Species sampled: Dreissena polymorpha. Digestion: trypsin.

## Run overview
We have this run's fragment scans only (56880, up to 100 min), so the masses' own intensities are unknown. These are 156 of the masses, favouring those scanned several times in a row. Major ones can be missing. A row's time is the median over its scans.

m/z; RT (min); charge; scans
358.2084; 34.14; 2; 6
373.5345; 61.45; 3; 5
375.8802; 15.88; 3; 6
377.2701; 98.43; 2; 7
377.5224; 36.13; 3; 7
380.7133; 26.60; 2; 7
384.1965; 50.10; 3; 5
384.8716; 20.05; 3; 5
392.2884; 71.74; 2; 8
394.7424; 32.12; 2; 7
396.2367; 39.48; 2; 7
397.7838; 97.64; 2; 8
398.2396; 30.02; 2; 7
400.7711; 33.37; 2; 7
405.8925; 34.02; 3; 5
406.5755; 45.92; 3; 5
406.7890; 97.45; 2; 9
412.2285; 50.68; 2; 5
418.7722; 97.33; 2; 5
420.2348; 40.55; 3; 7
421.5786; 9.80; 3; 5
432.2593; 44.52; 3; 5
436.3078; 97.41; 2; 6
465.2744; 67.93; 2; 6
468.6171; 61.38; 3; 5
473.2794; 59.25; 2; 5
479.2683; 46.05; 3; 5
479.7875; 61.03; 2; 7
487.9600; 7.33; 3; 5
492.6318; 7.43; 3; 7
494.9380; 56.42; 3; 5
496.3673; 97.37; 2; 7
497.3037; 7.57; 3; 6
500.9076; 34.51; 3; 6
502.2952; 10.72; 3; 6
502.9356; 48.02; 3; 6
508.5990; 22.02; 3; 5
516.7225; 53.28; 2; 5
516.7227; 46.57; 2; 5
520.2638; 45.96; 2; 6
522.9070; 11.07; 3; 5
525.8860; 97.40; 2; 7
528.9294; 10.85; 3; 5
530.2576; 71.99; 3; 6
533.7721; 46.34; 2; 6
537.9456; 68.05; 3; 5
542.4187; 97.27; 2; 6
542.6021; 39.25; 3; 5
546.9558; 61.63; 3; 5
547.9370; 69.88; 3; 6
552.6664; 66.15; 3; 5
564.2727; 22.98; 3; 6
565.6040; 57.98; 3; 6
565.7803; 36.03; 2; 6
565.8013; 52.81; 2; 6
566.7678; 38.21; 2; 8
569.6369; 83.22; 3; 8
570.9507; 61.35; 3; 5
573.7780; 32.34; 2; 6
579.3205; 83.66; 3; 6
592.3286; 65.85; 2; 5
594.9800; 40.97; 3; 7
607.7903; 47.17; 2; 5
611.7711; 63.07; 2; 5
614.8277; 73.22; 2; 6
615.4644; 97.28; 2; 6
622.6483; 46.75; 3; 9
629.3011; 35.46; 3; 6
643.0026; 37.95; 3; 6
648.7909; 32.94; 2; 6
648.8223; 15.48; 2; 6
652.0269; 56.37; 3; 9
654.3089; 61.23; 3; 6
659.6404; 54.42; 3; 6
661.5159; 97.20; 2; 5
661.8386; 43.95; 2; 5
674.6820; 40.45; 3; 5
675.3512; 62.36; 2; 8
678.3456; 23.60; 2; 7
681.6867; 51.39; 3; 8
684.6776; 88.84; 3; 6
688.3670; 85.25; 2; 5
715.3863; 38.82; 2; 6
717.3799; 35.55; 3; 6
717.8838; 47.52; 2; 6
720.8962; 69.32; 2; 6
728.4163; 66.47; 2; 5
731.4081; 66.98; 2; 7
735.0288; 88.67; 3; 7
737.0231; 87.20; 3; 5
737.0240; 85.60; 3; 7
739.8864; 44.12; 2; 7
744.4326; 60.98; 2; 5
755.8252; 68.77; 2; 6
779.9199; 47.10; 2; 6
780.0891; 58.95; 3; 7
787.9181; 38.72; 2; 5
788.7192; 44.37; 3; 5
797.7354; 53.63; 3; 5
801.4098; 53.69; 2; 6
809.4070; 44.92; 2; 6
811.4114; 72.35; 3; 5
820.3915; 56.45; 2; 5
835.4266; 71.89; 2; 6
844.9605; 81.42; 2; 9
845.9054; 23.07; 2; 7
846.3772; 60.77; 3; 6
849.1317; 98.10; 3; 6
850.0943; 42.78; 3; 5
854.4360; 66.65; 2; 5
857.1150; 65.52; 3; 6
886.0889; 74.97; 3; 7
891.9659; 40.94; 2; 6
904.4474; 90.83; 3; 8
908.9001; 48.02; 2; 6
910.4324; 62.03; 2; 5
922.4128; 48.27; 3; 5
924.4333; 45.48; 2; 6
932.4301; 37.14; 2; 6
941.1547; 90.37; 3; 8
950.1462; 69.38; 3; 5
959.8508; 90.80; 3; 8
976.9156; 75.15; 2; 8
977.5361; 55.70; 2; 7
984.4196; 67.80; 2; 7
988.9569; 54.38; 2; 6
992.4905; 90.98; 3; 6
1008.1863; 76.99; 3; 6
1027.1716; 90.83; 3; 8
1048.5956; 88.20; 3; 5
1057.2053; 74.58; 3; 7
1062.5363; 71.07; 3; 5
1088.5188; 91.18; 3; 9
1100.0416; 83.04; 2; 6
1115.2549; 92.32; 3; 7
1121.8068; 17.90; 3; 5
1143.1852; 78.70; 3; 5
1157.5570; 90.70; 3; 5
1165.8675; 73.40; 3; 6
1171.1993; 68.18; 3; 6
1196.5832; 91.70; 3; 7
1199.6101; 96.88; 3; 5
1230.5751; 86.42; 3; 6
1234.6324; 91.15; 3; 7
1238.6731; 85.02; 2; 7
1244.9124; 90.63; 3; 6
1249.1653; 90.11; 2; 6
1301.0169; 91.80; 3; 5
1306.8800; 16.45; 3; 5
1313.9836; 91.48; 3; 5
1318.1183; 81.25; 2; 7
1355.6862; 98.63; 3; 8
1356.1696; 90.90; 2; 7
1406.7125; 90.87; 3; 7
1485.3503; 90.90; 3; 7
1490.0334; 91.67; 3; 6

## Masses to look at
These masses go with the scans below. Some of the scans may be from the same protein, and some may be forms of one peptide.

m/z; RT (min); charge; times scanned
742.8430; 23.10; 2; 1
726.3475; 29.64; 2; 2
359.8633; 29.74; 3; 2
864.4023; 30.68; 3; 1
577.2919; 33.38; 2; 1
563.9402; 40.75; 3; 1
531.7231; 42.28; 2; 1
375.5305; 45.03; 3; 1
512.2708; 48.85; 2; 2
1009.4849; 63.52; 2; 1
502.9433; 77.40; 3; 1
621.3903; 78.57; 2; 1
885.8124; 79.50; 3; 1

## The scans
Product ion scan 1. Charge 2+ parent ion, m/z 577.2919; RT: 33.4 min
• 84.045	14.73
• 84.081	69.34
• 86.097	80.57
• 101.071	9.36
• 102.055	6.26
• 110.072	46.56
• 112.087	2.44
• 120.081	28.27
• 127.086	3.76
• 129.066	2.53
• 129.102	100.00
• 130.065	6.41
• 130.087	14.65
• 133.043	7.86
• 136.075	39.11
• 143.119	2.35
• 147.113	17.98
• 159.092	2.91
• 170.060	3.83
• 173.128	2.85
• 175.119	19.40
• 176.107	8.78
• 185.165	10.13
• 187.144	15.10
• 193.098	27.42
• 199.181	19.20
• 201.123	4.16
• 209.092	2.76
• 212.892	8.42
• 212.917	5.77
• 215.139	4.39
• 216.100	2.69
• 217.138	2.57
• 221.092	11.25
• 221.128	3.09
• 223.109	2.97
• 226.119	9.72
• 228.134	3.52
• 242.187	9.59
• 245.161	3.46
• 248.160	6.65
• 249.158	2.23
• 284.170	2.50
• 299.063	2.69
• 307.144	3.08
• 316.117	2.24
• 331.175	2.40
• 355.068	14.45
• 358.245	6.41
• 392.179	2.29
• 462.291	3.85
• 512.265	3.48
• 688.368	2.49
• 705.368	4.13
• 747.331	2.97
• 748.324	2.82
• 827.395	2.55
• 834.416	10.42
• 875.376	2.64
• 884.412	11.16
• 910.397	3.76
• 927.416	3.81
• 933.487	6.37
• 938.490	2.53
Interpreted peaks: 147.113 y1, 248.160 y2, 462.291 y4, 834.416 y7, 933.487 y8, 221.092 b2, 129.102 y1-H2O, 130.087 y1-NH3, 193.098 a2, 392.179 int. YVE, 84.045 E-H2O immonium, 84.081 K-NH3 immonium, 86.097 L/I immonium, 102.055 E immonium, 136.075 Y immonium
Putative peptide: GYVENETLTK
Est. probability: 99%

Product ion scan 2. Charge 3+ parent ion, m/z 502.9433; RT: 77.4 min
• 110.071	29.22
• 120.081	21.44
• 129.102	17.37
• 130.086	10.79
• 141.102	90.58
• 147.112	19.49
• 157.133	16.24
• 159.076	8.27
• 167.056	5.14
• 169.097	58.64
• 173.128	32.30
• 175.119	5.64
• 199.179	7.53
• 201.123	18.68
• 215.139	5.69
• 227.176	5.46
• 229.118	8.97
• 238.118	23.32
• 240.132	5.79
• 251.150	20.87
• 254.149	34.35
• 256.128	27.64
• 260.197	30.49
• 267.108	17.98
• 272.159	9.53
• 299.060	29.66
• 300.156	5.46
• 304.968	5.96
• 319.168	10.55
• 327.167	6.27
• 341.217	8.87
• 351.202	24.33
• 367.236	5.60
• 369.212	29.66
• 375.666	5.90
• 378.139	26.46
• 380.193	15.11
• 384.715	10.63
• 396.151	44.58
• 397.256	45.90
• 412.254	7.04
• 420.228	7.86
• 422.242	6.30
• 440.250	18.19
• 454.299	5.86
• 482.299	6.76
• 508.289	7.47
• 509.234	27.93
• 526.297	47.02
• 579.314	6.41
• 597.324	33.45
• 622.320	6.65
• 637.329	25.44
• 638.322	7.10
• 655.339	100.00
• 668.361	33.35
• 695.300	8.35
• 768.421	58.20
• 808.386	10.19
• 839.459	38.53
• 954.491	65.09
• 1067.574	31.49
Interpreted peaks: 147.112 y1, 260.197 y2, 397.256 y3, 526.297 y4, 655.339 y5, 768.421 y6, 384.715 y6++, 839.459 y7, 420.228 y7++, 954.491 y8, 1067.574 y9, 169.097 b2, 240.132 b3, 327.167 b4, 440.250 b5, 668.361 b7, 129.102 y1-H2O, 130.086 y1-NH3, 508.289 y4-H2O, 637.329 y5-H2O, 638.322 y5-NH3, 319.168 y5-H2O++, 422.242 b5-H2O, 141.102 a2, 412.254 a5, 159.076 int. AS, 173.128 int. SL-CO, 199.179 int. LL-CO, 201.123 int. SL, 227.176 int. LL, 229.118 int. LD, 238.118 int. PAS-H2O, 251.150 int. HL, 254.149 int. ASL-H2O, 256.128 int. PAS, 267.108 int. EH, 272.159 int. ASL, 300.156 int. LDA, 369.212 int. PASL, 378.139 int. EEH-H2O, 380.193 int. EHL, 396.151 int. EEH, 482.299 int. PASLL, 509.234 int. LEEH, 597.324 int. PASLLD, 110.071 H immonium
Putative peptide: APASLLDALEEHLK
Est. probability: 99%

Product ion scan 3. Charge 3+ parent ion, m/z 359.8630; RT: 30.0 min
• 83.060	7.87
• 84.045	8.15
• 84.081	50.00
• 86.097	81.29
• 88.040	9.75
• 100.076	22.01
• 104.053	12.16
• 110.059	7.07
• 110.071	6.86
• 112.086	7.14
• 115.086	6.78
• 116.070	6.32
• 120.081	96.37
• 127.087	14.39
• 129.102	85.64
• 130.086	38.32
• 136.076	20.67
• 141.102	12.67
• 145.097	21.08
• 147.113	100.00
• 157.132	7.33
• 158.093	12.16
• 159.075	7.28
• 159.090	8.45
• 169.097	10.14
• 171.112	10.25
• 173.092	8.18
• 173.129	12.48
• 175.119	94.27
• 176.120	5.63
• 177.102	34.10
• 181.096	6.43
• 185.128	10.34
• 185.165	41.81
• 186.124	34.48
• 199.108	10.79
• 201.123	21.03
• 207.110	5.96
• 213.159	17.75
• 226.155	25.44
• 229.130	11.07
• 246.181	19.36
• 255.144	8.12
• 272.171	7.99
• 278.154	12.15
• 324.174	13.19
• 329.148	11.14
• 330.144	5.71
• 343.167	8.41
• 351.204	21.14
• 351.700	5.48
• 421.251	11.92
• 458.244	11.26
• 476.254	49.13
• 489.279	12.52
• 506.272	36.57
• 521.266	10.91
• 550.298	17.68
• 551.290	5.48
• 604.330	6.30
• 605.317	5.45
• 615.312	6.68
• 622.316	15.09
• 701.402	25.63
Interpreted peaks: 147.113 y1, 278.154 y2, 476.254 y4, 701.402 y6, 351.204 y6++, 173.092 b2, 129.102 y1-H2O, 130.086 y1-NH3, 458.244 y4-H2O, 145.097 a2, 84.081 K-NH3 immonium, 104.053 M immonium, 120.081 F immonium
Putative peptide: ATGFPKPTMK
Est. probability: 98%

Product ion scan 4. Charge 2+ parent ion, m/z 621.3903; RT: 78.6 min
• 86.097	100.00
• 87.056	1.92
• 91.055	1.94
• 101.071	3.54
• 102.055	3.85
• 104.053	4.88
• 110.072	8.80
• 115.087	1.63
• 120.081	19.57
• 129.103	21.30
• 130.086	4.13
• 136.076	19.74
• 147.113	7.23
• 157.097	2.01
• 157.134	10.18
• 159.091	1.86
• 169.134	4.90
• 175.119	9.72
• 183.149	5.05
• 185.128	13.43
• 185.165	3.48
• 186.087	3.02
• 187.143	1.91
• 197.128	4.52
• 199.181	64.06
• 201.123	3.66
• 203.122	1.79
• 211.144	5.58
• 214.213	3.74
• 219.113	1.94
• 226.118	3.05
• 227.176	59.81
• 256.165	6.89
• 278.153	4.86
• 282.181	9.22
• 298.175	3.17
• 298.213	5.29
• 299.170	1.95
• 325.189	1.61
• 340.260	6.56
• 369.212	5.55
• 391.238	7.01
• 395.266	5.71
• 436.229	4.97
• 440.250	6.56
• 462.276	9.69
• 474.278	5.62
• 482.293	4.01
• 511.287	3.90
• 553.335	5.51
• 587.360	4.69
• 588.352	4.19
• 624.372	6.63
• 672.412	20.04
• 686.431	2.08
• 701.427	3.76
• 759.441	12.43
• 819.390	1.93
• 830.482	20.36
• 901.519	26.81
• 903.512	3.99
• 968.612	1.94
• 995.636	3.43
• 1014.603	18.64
Interpreted peaks: 147.113 y1, 278.153 y2, 391.238 y3, 462.276 y4, 672.412 y6, 759.441 y7, 830.482 y8, 901.519 y9, 1014.603 y10, 227.176 b2, 340.260 b3, 129.103 y1-H2O, 130.086 y1-NH3, 199.181 a2, 157.134 int. LA-CO, 183.149 int. PI-CO, 185.128 int. LA, 211.144 int. PI, 256.165 int. LAA, 282.181 int. PIA, 298.175 int. SPI, 298.213 int. LLA, 369.212 int. ASPI, 395.266 int. PIAL, 86.097 L/I immonium, 104.053 M immonium
Putative peptide: LLLAASPIALMK isolated at M+1
Est. probability: 99%

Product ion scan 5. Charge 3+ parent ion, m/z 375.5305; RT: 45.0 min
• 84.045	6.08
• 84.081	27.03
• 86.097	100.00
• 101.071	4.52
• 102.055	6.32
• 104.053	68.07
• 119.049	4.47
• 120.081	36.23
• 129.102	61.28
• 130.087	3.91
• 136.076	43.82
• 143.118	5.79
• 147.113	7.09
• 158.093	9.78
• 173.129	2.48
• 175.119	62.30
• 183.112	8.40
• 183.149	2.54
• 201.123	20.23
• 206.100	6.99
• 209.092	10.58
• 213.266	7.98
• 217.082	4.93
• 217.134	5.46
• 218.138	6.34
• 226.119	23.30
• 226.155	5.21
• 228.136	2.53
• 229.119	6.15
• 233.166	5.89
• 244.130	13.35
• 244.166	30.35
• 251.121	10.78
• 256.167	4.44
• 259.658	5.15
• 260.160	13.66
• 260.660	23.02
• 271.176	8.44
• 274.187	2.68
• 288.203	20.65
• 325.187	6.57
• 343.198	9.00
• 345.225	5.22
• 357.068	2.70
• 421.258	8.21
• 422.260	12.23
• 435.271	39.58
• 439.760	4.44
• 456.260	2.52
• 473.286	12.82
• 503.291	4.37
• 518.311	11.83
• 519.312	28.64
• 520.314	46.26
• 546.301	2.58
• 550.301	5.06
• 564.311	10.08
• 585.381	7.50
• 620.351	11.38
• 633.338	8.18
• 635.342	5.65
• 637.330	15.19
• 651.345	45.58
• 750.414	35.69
Interpreted peaks: 175.119 y1, 288.203 y2, 435.271 y3, 218.138 y3++, 564.311 y4, 651.345 y5, 750.414 y6, 439.760 y7++, 158.093 y1-NH3, 271.176 y2-NH3, 546.301 y4-H2O, 633.338 y5-H2O, 217.082 int. SE, 244.130 int. DK, 343.198 int. DKV, 84.045 E-H2O immonium, 84.081 K-NH3 immonium, 86.097 L/I immonium, 102.055 E immonium, 104.053 M immonium, 120.081 F immonium
Putative peptide: MDKVSEFLR
Est. probability: 99%

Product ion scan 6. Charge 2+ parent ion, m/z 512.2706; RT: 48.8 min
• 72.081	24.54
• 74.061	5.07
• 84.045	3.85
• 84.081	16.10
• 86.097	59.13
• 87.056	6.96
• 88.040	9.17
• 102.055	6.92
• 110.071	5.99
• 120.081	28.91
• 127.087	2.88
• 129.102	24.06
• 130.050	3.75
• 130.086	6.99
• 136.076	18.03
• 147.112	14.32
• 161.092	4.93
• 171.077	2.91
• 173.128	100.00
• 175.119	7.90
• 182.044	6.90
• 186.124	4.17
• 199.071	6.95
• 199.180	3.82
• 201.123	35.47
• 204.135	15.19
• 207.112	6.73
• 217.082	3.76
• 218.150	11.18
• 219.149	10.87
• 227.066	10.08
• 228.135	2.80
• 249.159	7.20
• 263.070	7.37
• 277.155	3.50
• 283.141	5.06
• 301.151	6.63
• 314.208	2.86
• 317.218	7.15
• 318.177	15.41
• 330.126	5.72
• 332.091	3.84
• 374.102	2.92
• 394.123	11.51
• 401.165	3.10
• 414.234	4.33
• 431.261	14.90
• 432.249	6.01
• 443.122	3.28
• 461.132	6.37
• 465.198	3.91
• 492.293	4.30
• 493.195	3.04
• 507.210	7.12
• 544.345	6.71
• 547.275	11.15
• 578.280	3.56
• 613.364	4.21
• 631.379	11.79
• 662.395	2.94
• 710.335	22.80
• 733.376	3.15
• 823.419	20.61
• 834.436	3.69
Interpreted peaks: 147.112 y1, 218.150 y2, 317.218 y3, 432.249 y4, 547.275 y5, 710.335 y6, 823.419 y7, 201.123 b2, 314.208 b3, 129.102 y1-H2O, 130.086 y1-NH3, 414.234 y4-H2O, 173.128 a2, 249.159 int. LY-CO, 277.155 int. LY, 394.123 int. YDD, 401.165 int. DDVA, 493.195 int. YDDV, 507.210 int. LYDD, 72.081 V immonium, 84.081 K-NH3 immonium, 86.097 L/I immonium, 88.040 D immonium, 136.076 Y immonium
Putative peptide: SLLYDDVAK
Est. probability: 99%

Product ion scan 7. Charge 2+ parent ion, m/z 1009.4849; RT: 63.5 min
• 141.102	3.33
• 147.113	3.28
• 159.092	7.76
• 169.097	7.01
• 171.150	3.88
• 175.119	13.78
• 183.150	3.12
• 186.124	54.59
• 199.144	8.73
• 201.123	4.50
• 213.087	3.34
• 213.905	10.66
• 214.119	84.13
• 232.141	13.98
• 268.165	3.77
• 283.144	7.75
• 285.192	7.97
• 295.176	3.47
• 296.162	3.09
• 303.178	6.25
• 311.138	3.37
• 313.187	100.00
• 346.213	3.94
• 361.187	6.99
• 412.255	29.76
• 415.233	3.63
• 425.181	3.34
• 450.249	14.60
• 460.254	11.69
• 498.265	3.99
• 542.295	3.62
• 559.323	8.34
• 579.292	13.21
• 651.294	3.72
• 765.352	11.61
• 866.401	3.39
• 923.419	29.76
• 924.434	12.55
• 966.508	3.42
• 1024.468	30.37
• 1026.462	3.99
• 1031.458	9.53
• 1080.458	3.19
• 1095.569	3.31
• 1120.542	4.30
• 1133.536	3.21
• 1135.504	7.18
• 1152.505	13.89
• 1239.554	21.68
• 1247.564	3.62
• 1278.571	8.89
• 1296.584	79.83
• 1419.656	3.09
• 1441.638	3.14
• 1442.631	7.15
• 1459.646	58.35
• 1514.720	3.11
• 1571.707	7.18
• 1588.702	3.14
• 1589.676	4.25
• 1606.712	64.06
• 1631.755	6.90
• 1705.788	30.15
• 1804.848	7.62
Interpreted peaks: 175.119 y1, 232.141 y2, 303.178 y3, 450.249 y4, 579.292 y5, 765.352 y7, 866.401 y8, 923.419 y9, 1024.468 y10, 1239.554 y12, 1296.584 y13, 1459.646 y14, 1606.712 y15, 1705.788 y16, 1804.848 y17, 214.119 b2, 313.187 b3, 412.255 b4, 559.323 b5, 1135.504 y11-NH3, 1278.571 y13-H2O, 1441.638 y14-H2O, 1588.702 y15-H2O, 1589.676 y15-NH3, 295.176 b3-H2O, 296.162 b3-NH3, 542.295 b5-NH3, 186.124 a2, 285.192 a3, 171.150 int. VV-CO, 199.144 int. VV, 283.144 int. FY-CO, 311.138 int. FY, 346.213 int. VVF
Putative peptide: NVVVFYGSQTGTGEEFAGR
Est. probability: 99%

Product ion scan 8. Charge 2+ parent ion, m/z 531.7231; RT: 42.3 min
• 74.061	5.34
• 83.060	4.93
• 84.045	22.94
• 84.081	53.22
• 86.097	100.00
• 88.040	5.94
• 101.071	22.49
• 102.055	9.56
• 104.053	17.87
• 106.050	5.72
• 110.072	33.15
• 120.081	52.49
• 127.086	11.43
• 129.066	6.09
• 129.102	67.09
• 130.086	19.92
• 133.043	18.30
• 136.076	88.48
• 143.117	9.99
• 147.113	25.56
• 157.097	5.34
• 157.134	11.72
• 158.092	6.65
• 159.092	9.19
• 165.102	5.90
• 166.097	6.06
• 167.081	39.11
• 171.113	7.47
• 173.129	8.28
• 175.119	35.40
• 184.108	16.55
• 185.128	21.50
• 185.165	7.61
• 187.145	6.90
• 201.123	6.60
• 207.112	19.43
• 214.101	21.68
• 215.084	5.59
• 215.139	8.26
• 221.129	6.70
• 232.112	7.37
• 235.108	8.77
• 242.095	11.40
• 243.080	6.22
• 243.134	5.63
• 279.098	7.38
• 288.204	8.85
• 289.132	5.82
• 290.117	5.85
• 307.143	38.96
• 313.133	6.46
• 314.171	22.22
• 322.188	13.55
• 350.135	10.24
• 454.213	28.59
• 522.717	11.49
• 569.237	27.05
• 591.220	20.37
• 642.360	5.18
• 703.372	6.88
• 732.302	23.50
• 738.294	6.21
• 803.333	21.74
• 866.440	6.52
Interpreted peaks: 147.113 y1, 307.143 y2, 454.213 y3, 569.237 y4, 732.302 y5, 803.333 y6, 129.102 y1-H2O, 130.086 y1-NH3, 289.132 y2-H2O, 290.117 y2-NH3, 242.095 b2-H2O, 243.080 b2-NH3, 313.133 b3-H2O, 591.220 b5-H2O, 738.294 b6-H2O, 101.071 a1, 232.112 a2, 522.717 precursor-H2O++, 350.135 int. AYD, 84.045 Q-NH3 immonium, 84.081 K-NH3 immonium, 88.040 D immonium, 104.053 M immonium, 120.081 F immonium, 133.043 C(cam) immonium, 136.076 Y immonium
Putative peptide: QMAYDFC[+57.0215]K
Est. probability: 99%

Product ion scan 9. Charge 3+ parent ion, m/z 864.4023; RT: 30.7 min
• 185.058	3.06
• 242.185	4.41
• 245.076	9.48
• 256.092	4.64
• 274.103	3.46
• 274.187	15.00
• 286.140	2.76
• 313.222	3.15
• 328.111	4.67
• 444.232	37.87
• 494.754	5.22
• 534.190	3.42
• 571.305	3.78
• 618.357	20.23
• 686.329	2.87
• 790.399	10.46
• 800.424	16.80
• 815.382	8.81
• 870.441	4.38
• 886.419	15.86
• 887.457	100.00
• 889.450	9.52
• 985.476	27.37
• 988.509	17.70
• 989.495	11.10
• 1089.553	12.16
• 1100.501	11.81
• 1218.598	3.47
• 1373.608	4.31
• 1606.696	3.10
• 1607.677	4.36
Interpreted peaks: 274.187 y2, 618.357 y5, 790.399 y7, 887.457 y8, 444.232 y8++, 988.509 y9, 494.754 y9++, 1089.553 y10, 1218.598 y11, 1606.696 y15, 242.185 b2, 313.222 b3, 571.305 b5, 686.329 b6, 815.382 b7, 886.419 b8, 985.476 b9, 1100.501 b10, 1373.608 b13, 870.441 y8-NH3, 245.076 int. ED, 256.092 int. DGT-H2O, 274.103 int. DGT, 286.140 int. AVD
Putative peptide: KLAEEDEAVDGTDETTPGDSKEVR
Est. probability: 99%

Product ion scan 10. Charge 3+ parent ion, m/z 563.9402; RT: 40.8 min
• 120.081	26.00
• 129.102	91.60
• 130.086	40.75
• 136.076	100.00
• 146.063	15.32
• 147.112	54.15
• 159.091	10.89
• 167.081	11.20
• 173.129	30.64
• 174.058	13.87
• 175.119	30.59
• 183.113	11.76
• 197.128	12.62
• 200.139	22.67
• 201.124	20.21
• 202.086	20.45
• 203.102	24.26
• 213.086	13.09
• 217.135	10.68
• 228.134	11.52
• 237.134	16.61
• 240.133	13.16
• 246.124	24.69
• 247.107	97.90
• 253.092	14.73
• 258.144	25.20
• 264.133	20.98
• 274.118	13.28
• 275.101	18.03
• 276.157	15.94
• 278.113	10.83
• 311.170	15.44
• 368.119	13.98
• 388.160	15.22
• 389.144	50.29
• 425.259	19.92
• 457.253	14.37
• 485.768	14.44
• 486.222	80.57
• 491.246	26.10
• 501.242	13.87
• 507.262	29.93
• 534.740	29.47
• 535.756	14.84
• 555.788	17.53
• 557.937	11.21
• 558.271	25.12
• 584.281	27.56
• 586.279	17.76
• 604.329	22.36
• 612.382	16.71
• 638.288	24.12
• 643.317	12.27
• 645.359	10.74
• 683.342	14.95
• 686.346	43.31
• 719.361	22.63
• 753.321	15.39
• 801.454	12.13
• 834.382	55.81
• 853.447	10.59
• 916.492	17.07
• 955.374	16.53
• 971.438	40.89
Interpreted peaks: 147.112 y1, 276.157 y2, 491.246 y4, 246.124 y4++, 604.329 y5, 834.382 y7, 971.438 y8, 486.222 y8++, 535.756 y9++, 586.279 y10++, 719.361 b6, 129.102 y1-H2O, 130.086 y1-NH3, 258.144 y2-H2O, 274.118 b2-H2O, 275.101 b2-NH3, 388.160 b3-H2O, 389.144 b3-NH3, 501.242 b4-H2O, 534.740 b9-H2O++, 264.133 a2, 557.937 precursor-H2O+++, 558.271 precursor-NH3+++, 173.129 int. TV-CO, 183.113 int. TV-H2O, 200.139 int. NL-CO, 201.124 int. TV, 228.134 int. NL, 237.134 int. VH, 253.092 int. HD, 278.113 int. YN, 368.119 int. HDD, 136.076 Y immonium
Putative peptide: QYNLTVHDDLSQEK
Est. probability: 99%

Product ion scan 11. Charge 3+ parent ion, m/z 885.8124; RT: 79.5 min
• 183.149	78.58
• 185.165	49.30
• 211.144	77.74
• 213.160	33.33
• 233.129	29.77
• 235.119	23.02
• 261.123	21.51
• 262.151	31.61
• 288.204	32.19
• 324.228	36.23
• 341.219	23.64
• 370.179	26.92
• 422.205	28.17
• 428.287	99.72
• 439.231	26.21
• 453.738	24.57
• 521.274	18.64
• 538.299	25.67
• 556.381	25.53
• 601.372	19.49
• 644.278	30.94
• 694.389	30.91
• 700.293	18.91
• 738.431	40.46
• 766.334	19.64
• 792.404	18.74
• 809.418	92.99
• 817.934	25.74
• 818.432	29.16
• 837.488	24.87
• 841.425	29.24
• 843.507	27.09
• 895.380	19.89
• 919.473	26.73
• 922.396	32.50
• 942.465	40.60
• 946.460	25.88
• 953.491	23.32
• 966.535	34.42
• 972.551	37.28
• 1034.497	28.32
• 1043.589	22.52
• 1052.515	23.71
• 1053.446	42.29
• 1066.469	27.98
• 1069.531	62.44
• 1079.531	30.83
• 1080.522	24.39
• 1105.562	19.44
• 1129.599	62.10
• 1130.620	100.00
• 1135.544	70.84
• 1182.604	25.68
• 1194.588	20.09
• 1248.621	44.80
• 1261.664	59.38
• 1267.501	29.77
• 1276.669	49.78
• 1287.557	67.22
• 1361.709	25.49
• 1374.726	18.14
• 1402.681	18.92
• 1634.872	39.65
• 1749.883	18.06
Interpreted peaks: 428.287 y4, 556.381 y5, 843.507 y7, 972.551 y8, 1043.589 y9, 1130.620 y10, 1261.664 y11, 1634.872 y14, 817.934 y14++, 1749.883 y15, 953.491 y17++, 213.160 b2, 809.418 y14-NH3++, 1105.562 b21-H2O++, 185.165 a2, 324.228 int. LPL, 439.231 int. PLGGN, 538.299 int. PLGGNV, 818.432 y14++ iso1
Putative peptide: VLPLGGNVGVDPYLMSAETWKPLAK
Est. probability: 99%

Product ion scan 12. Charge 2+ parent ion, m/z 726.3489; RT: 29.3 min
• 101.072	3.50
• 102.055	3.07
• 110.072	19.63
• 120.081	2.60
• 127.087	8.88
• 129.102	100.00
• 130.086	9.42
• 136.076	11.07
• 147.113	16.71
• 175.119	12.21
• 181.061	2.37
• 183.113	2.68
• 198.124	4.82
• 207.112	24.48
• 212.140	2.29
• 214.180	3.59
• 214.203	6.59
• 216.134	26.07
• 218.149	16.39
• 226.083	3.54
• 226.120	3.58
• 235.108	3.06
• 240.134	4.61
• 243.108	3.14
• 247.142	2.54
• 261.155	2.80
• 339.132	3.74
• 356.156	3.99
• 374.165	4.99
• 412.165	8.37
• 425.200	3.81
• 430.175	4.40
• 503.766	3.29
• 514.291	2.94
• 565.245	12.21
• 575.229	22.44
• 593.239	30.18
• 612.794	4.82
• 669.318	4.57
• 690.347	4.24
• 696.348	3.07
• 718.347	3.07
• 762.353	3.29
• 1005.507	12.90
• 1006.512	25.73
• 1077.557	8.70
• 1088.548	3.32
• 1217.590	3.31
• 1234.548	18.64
Interpreted peaks: 147.113 y1, 218.149 y2, 690.347 y6, 1088.548 y9, 1217.590 y10, 235.108 b2, 762.353 b6, 1234.548 b10, 129.102 y1-H2O, 130.086 y1-NH3, 207.112 a2, 101.072 Q immonium, 102.055 E immonium, 120.081 F immonium, 136.076 Y immonium
Putative peptide: SFENQRPPYDAK
Est. probability: 90%

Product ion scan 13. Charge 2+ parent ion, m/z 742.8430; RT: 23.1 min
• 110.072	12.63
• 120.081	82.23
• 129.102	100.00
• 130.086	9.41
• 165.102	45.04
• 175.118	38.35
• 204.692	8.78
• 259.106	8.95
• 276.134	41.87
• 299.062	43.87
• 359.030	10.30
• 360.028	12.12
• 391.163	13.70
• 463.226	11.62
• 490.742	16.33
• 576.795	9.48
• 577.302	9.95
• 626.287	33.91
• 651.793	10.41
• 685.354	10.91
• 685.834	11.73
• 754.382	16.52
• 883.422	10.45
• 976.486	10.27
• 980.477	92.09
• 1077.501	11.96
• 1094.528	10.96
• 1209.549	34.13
Interpreted peaks: 175.118 y1, 463.226 y4, 626.287 y5, 754.382 y6, 883.422 y7, 980.477 y8, 490.742 y8++, 1094.528 y9, 1209.549 y10, 276.134 b2, 391.163 b3, 1077.501 y9-NH3, 259.106 b2-NH3, 120.081 F immonium
Putative peptide: FQDNPEKYNSSR
Est. probability: 99%

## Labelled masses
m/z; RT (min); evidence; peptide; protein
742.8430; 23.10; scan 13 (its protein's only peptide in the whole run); FQDNPEKYNSSR; COP9 signalosome complex subunit 3 (A0A9D4M3D0) (rests on one peptide)
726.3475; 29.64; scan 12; SFENQRPPYDAK; NADPH--cytochrome P450 reductase (A0A9D4MY10)
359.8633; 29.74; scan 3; ATGFPKPTMK; Ig-like domain-containing protein (A0A9D4CT25)
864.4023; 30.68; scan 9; KLAEEDEAVDGTDETTPGDSKEVR; Ig-like domain-containing protein (A0A9D4CT25)
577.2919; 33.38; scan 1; GYVENETLTK; NADPH--cytochrome P450 reductase (A0A9D4MY10)
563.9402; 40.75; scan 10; QYNLTVHDDLSQEK; NADPH--cytochrome P450 reductase (A0A9D4MY10)
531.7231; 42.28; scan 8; QMAYDFC[+57.0215]K; ENTH domain-containing protein (A0A9D4CLV6)
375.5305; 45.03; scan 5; MDKVSEFLR; ENTH domain-containing protein (A0A9D4CLV6)
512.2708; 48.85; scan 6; SLLYDDVAK; Uncharacterized protein (A0A9D4RA48)
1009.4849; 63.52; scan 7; NVVVFYGSQTGTGEEFAGR; NADPH--cytochrome P450 reductase (A0A9D4MY10)
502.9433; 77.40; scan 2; APASLLDALEEHLK; ENTH domain-containing protein (A0A9D4CLV6)
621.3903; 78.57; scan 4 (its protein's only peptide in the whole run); LLLAASPIALMK isolated at M+1; Creatinase N-terminal domain-containing protein (A0A9D4F0L2) (rests on one peptide)
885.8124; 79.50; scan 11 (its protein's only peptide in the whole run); VLPLGGNVGVDPYLMSAETWKPLAK; Creatinase N-terminal domain-containing protein (A0A9D4F0L2) (rests on one peptide)

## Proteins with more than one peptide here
- Scans 1, 7, 10 and 12: 4 peptides of NADPH--cytochrome P450 reductase (DPMN_010013, A0A9D4MY10). These scans cover residues 78-96, 243-256, 267-278 and 577-586 of its 673 residues.
- Scans 2, 5 and 8: 3 peptides of ENTH domain-containing protein (DPMN_052383, A0A9D4CLV6). These scans cover residues 143-150, 248-256 and 274-287 of its 621 residues.
- Scans 3 and 9: 2 peptides of Ig-like domain-containing protein (DPMN_056128, A0A9D4CT25). These scans cover residues 175-184 and 279-302 of its 306 residues.
- Scans 4 and 11: 2 peptides of Creatinase N-terminal domain-containing protein (DPMN_165428, A0A9D4F0L2). These scans cover residues 145-169 and 339-350 of its 406 residues.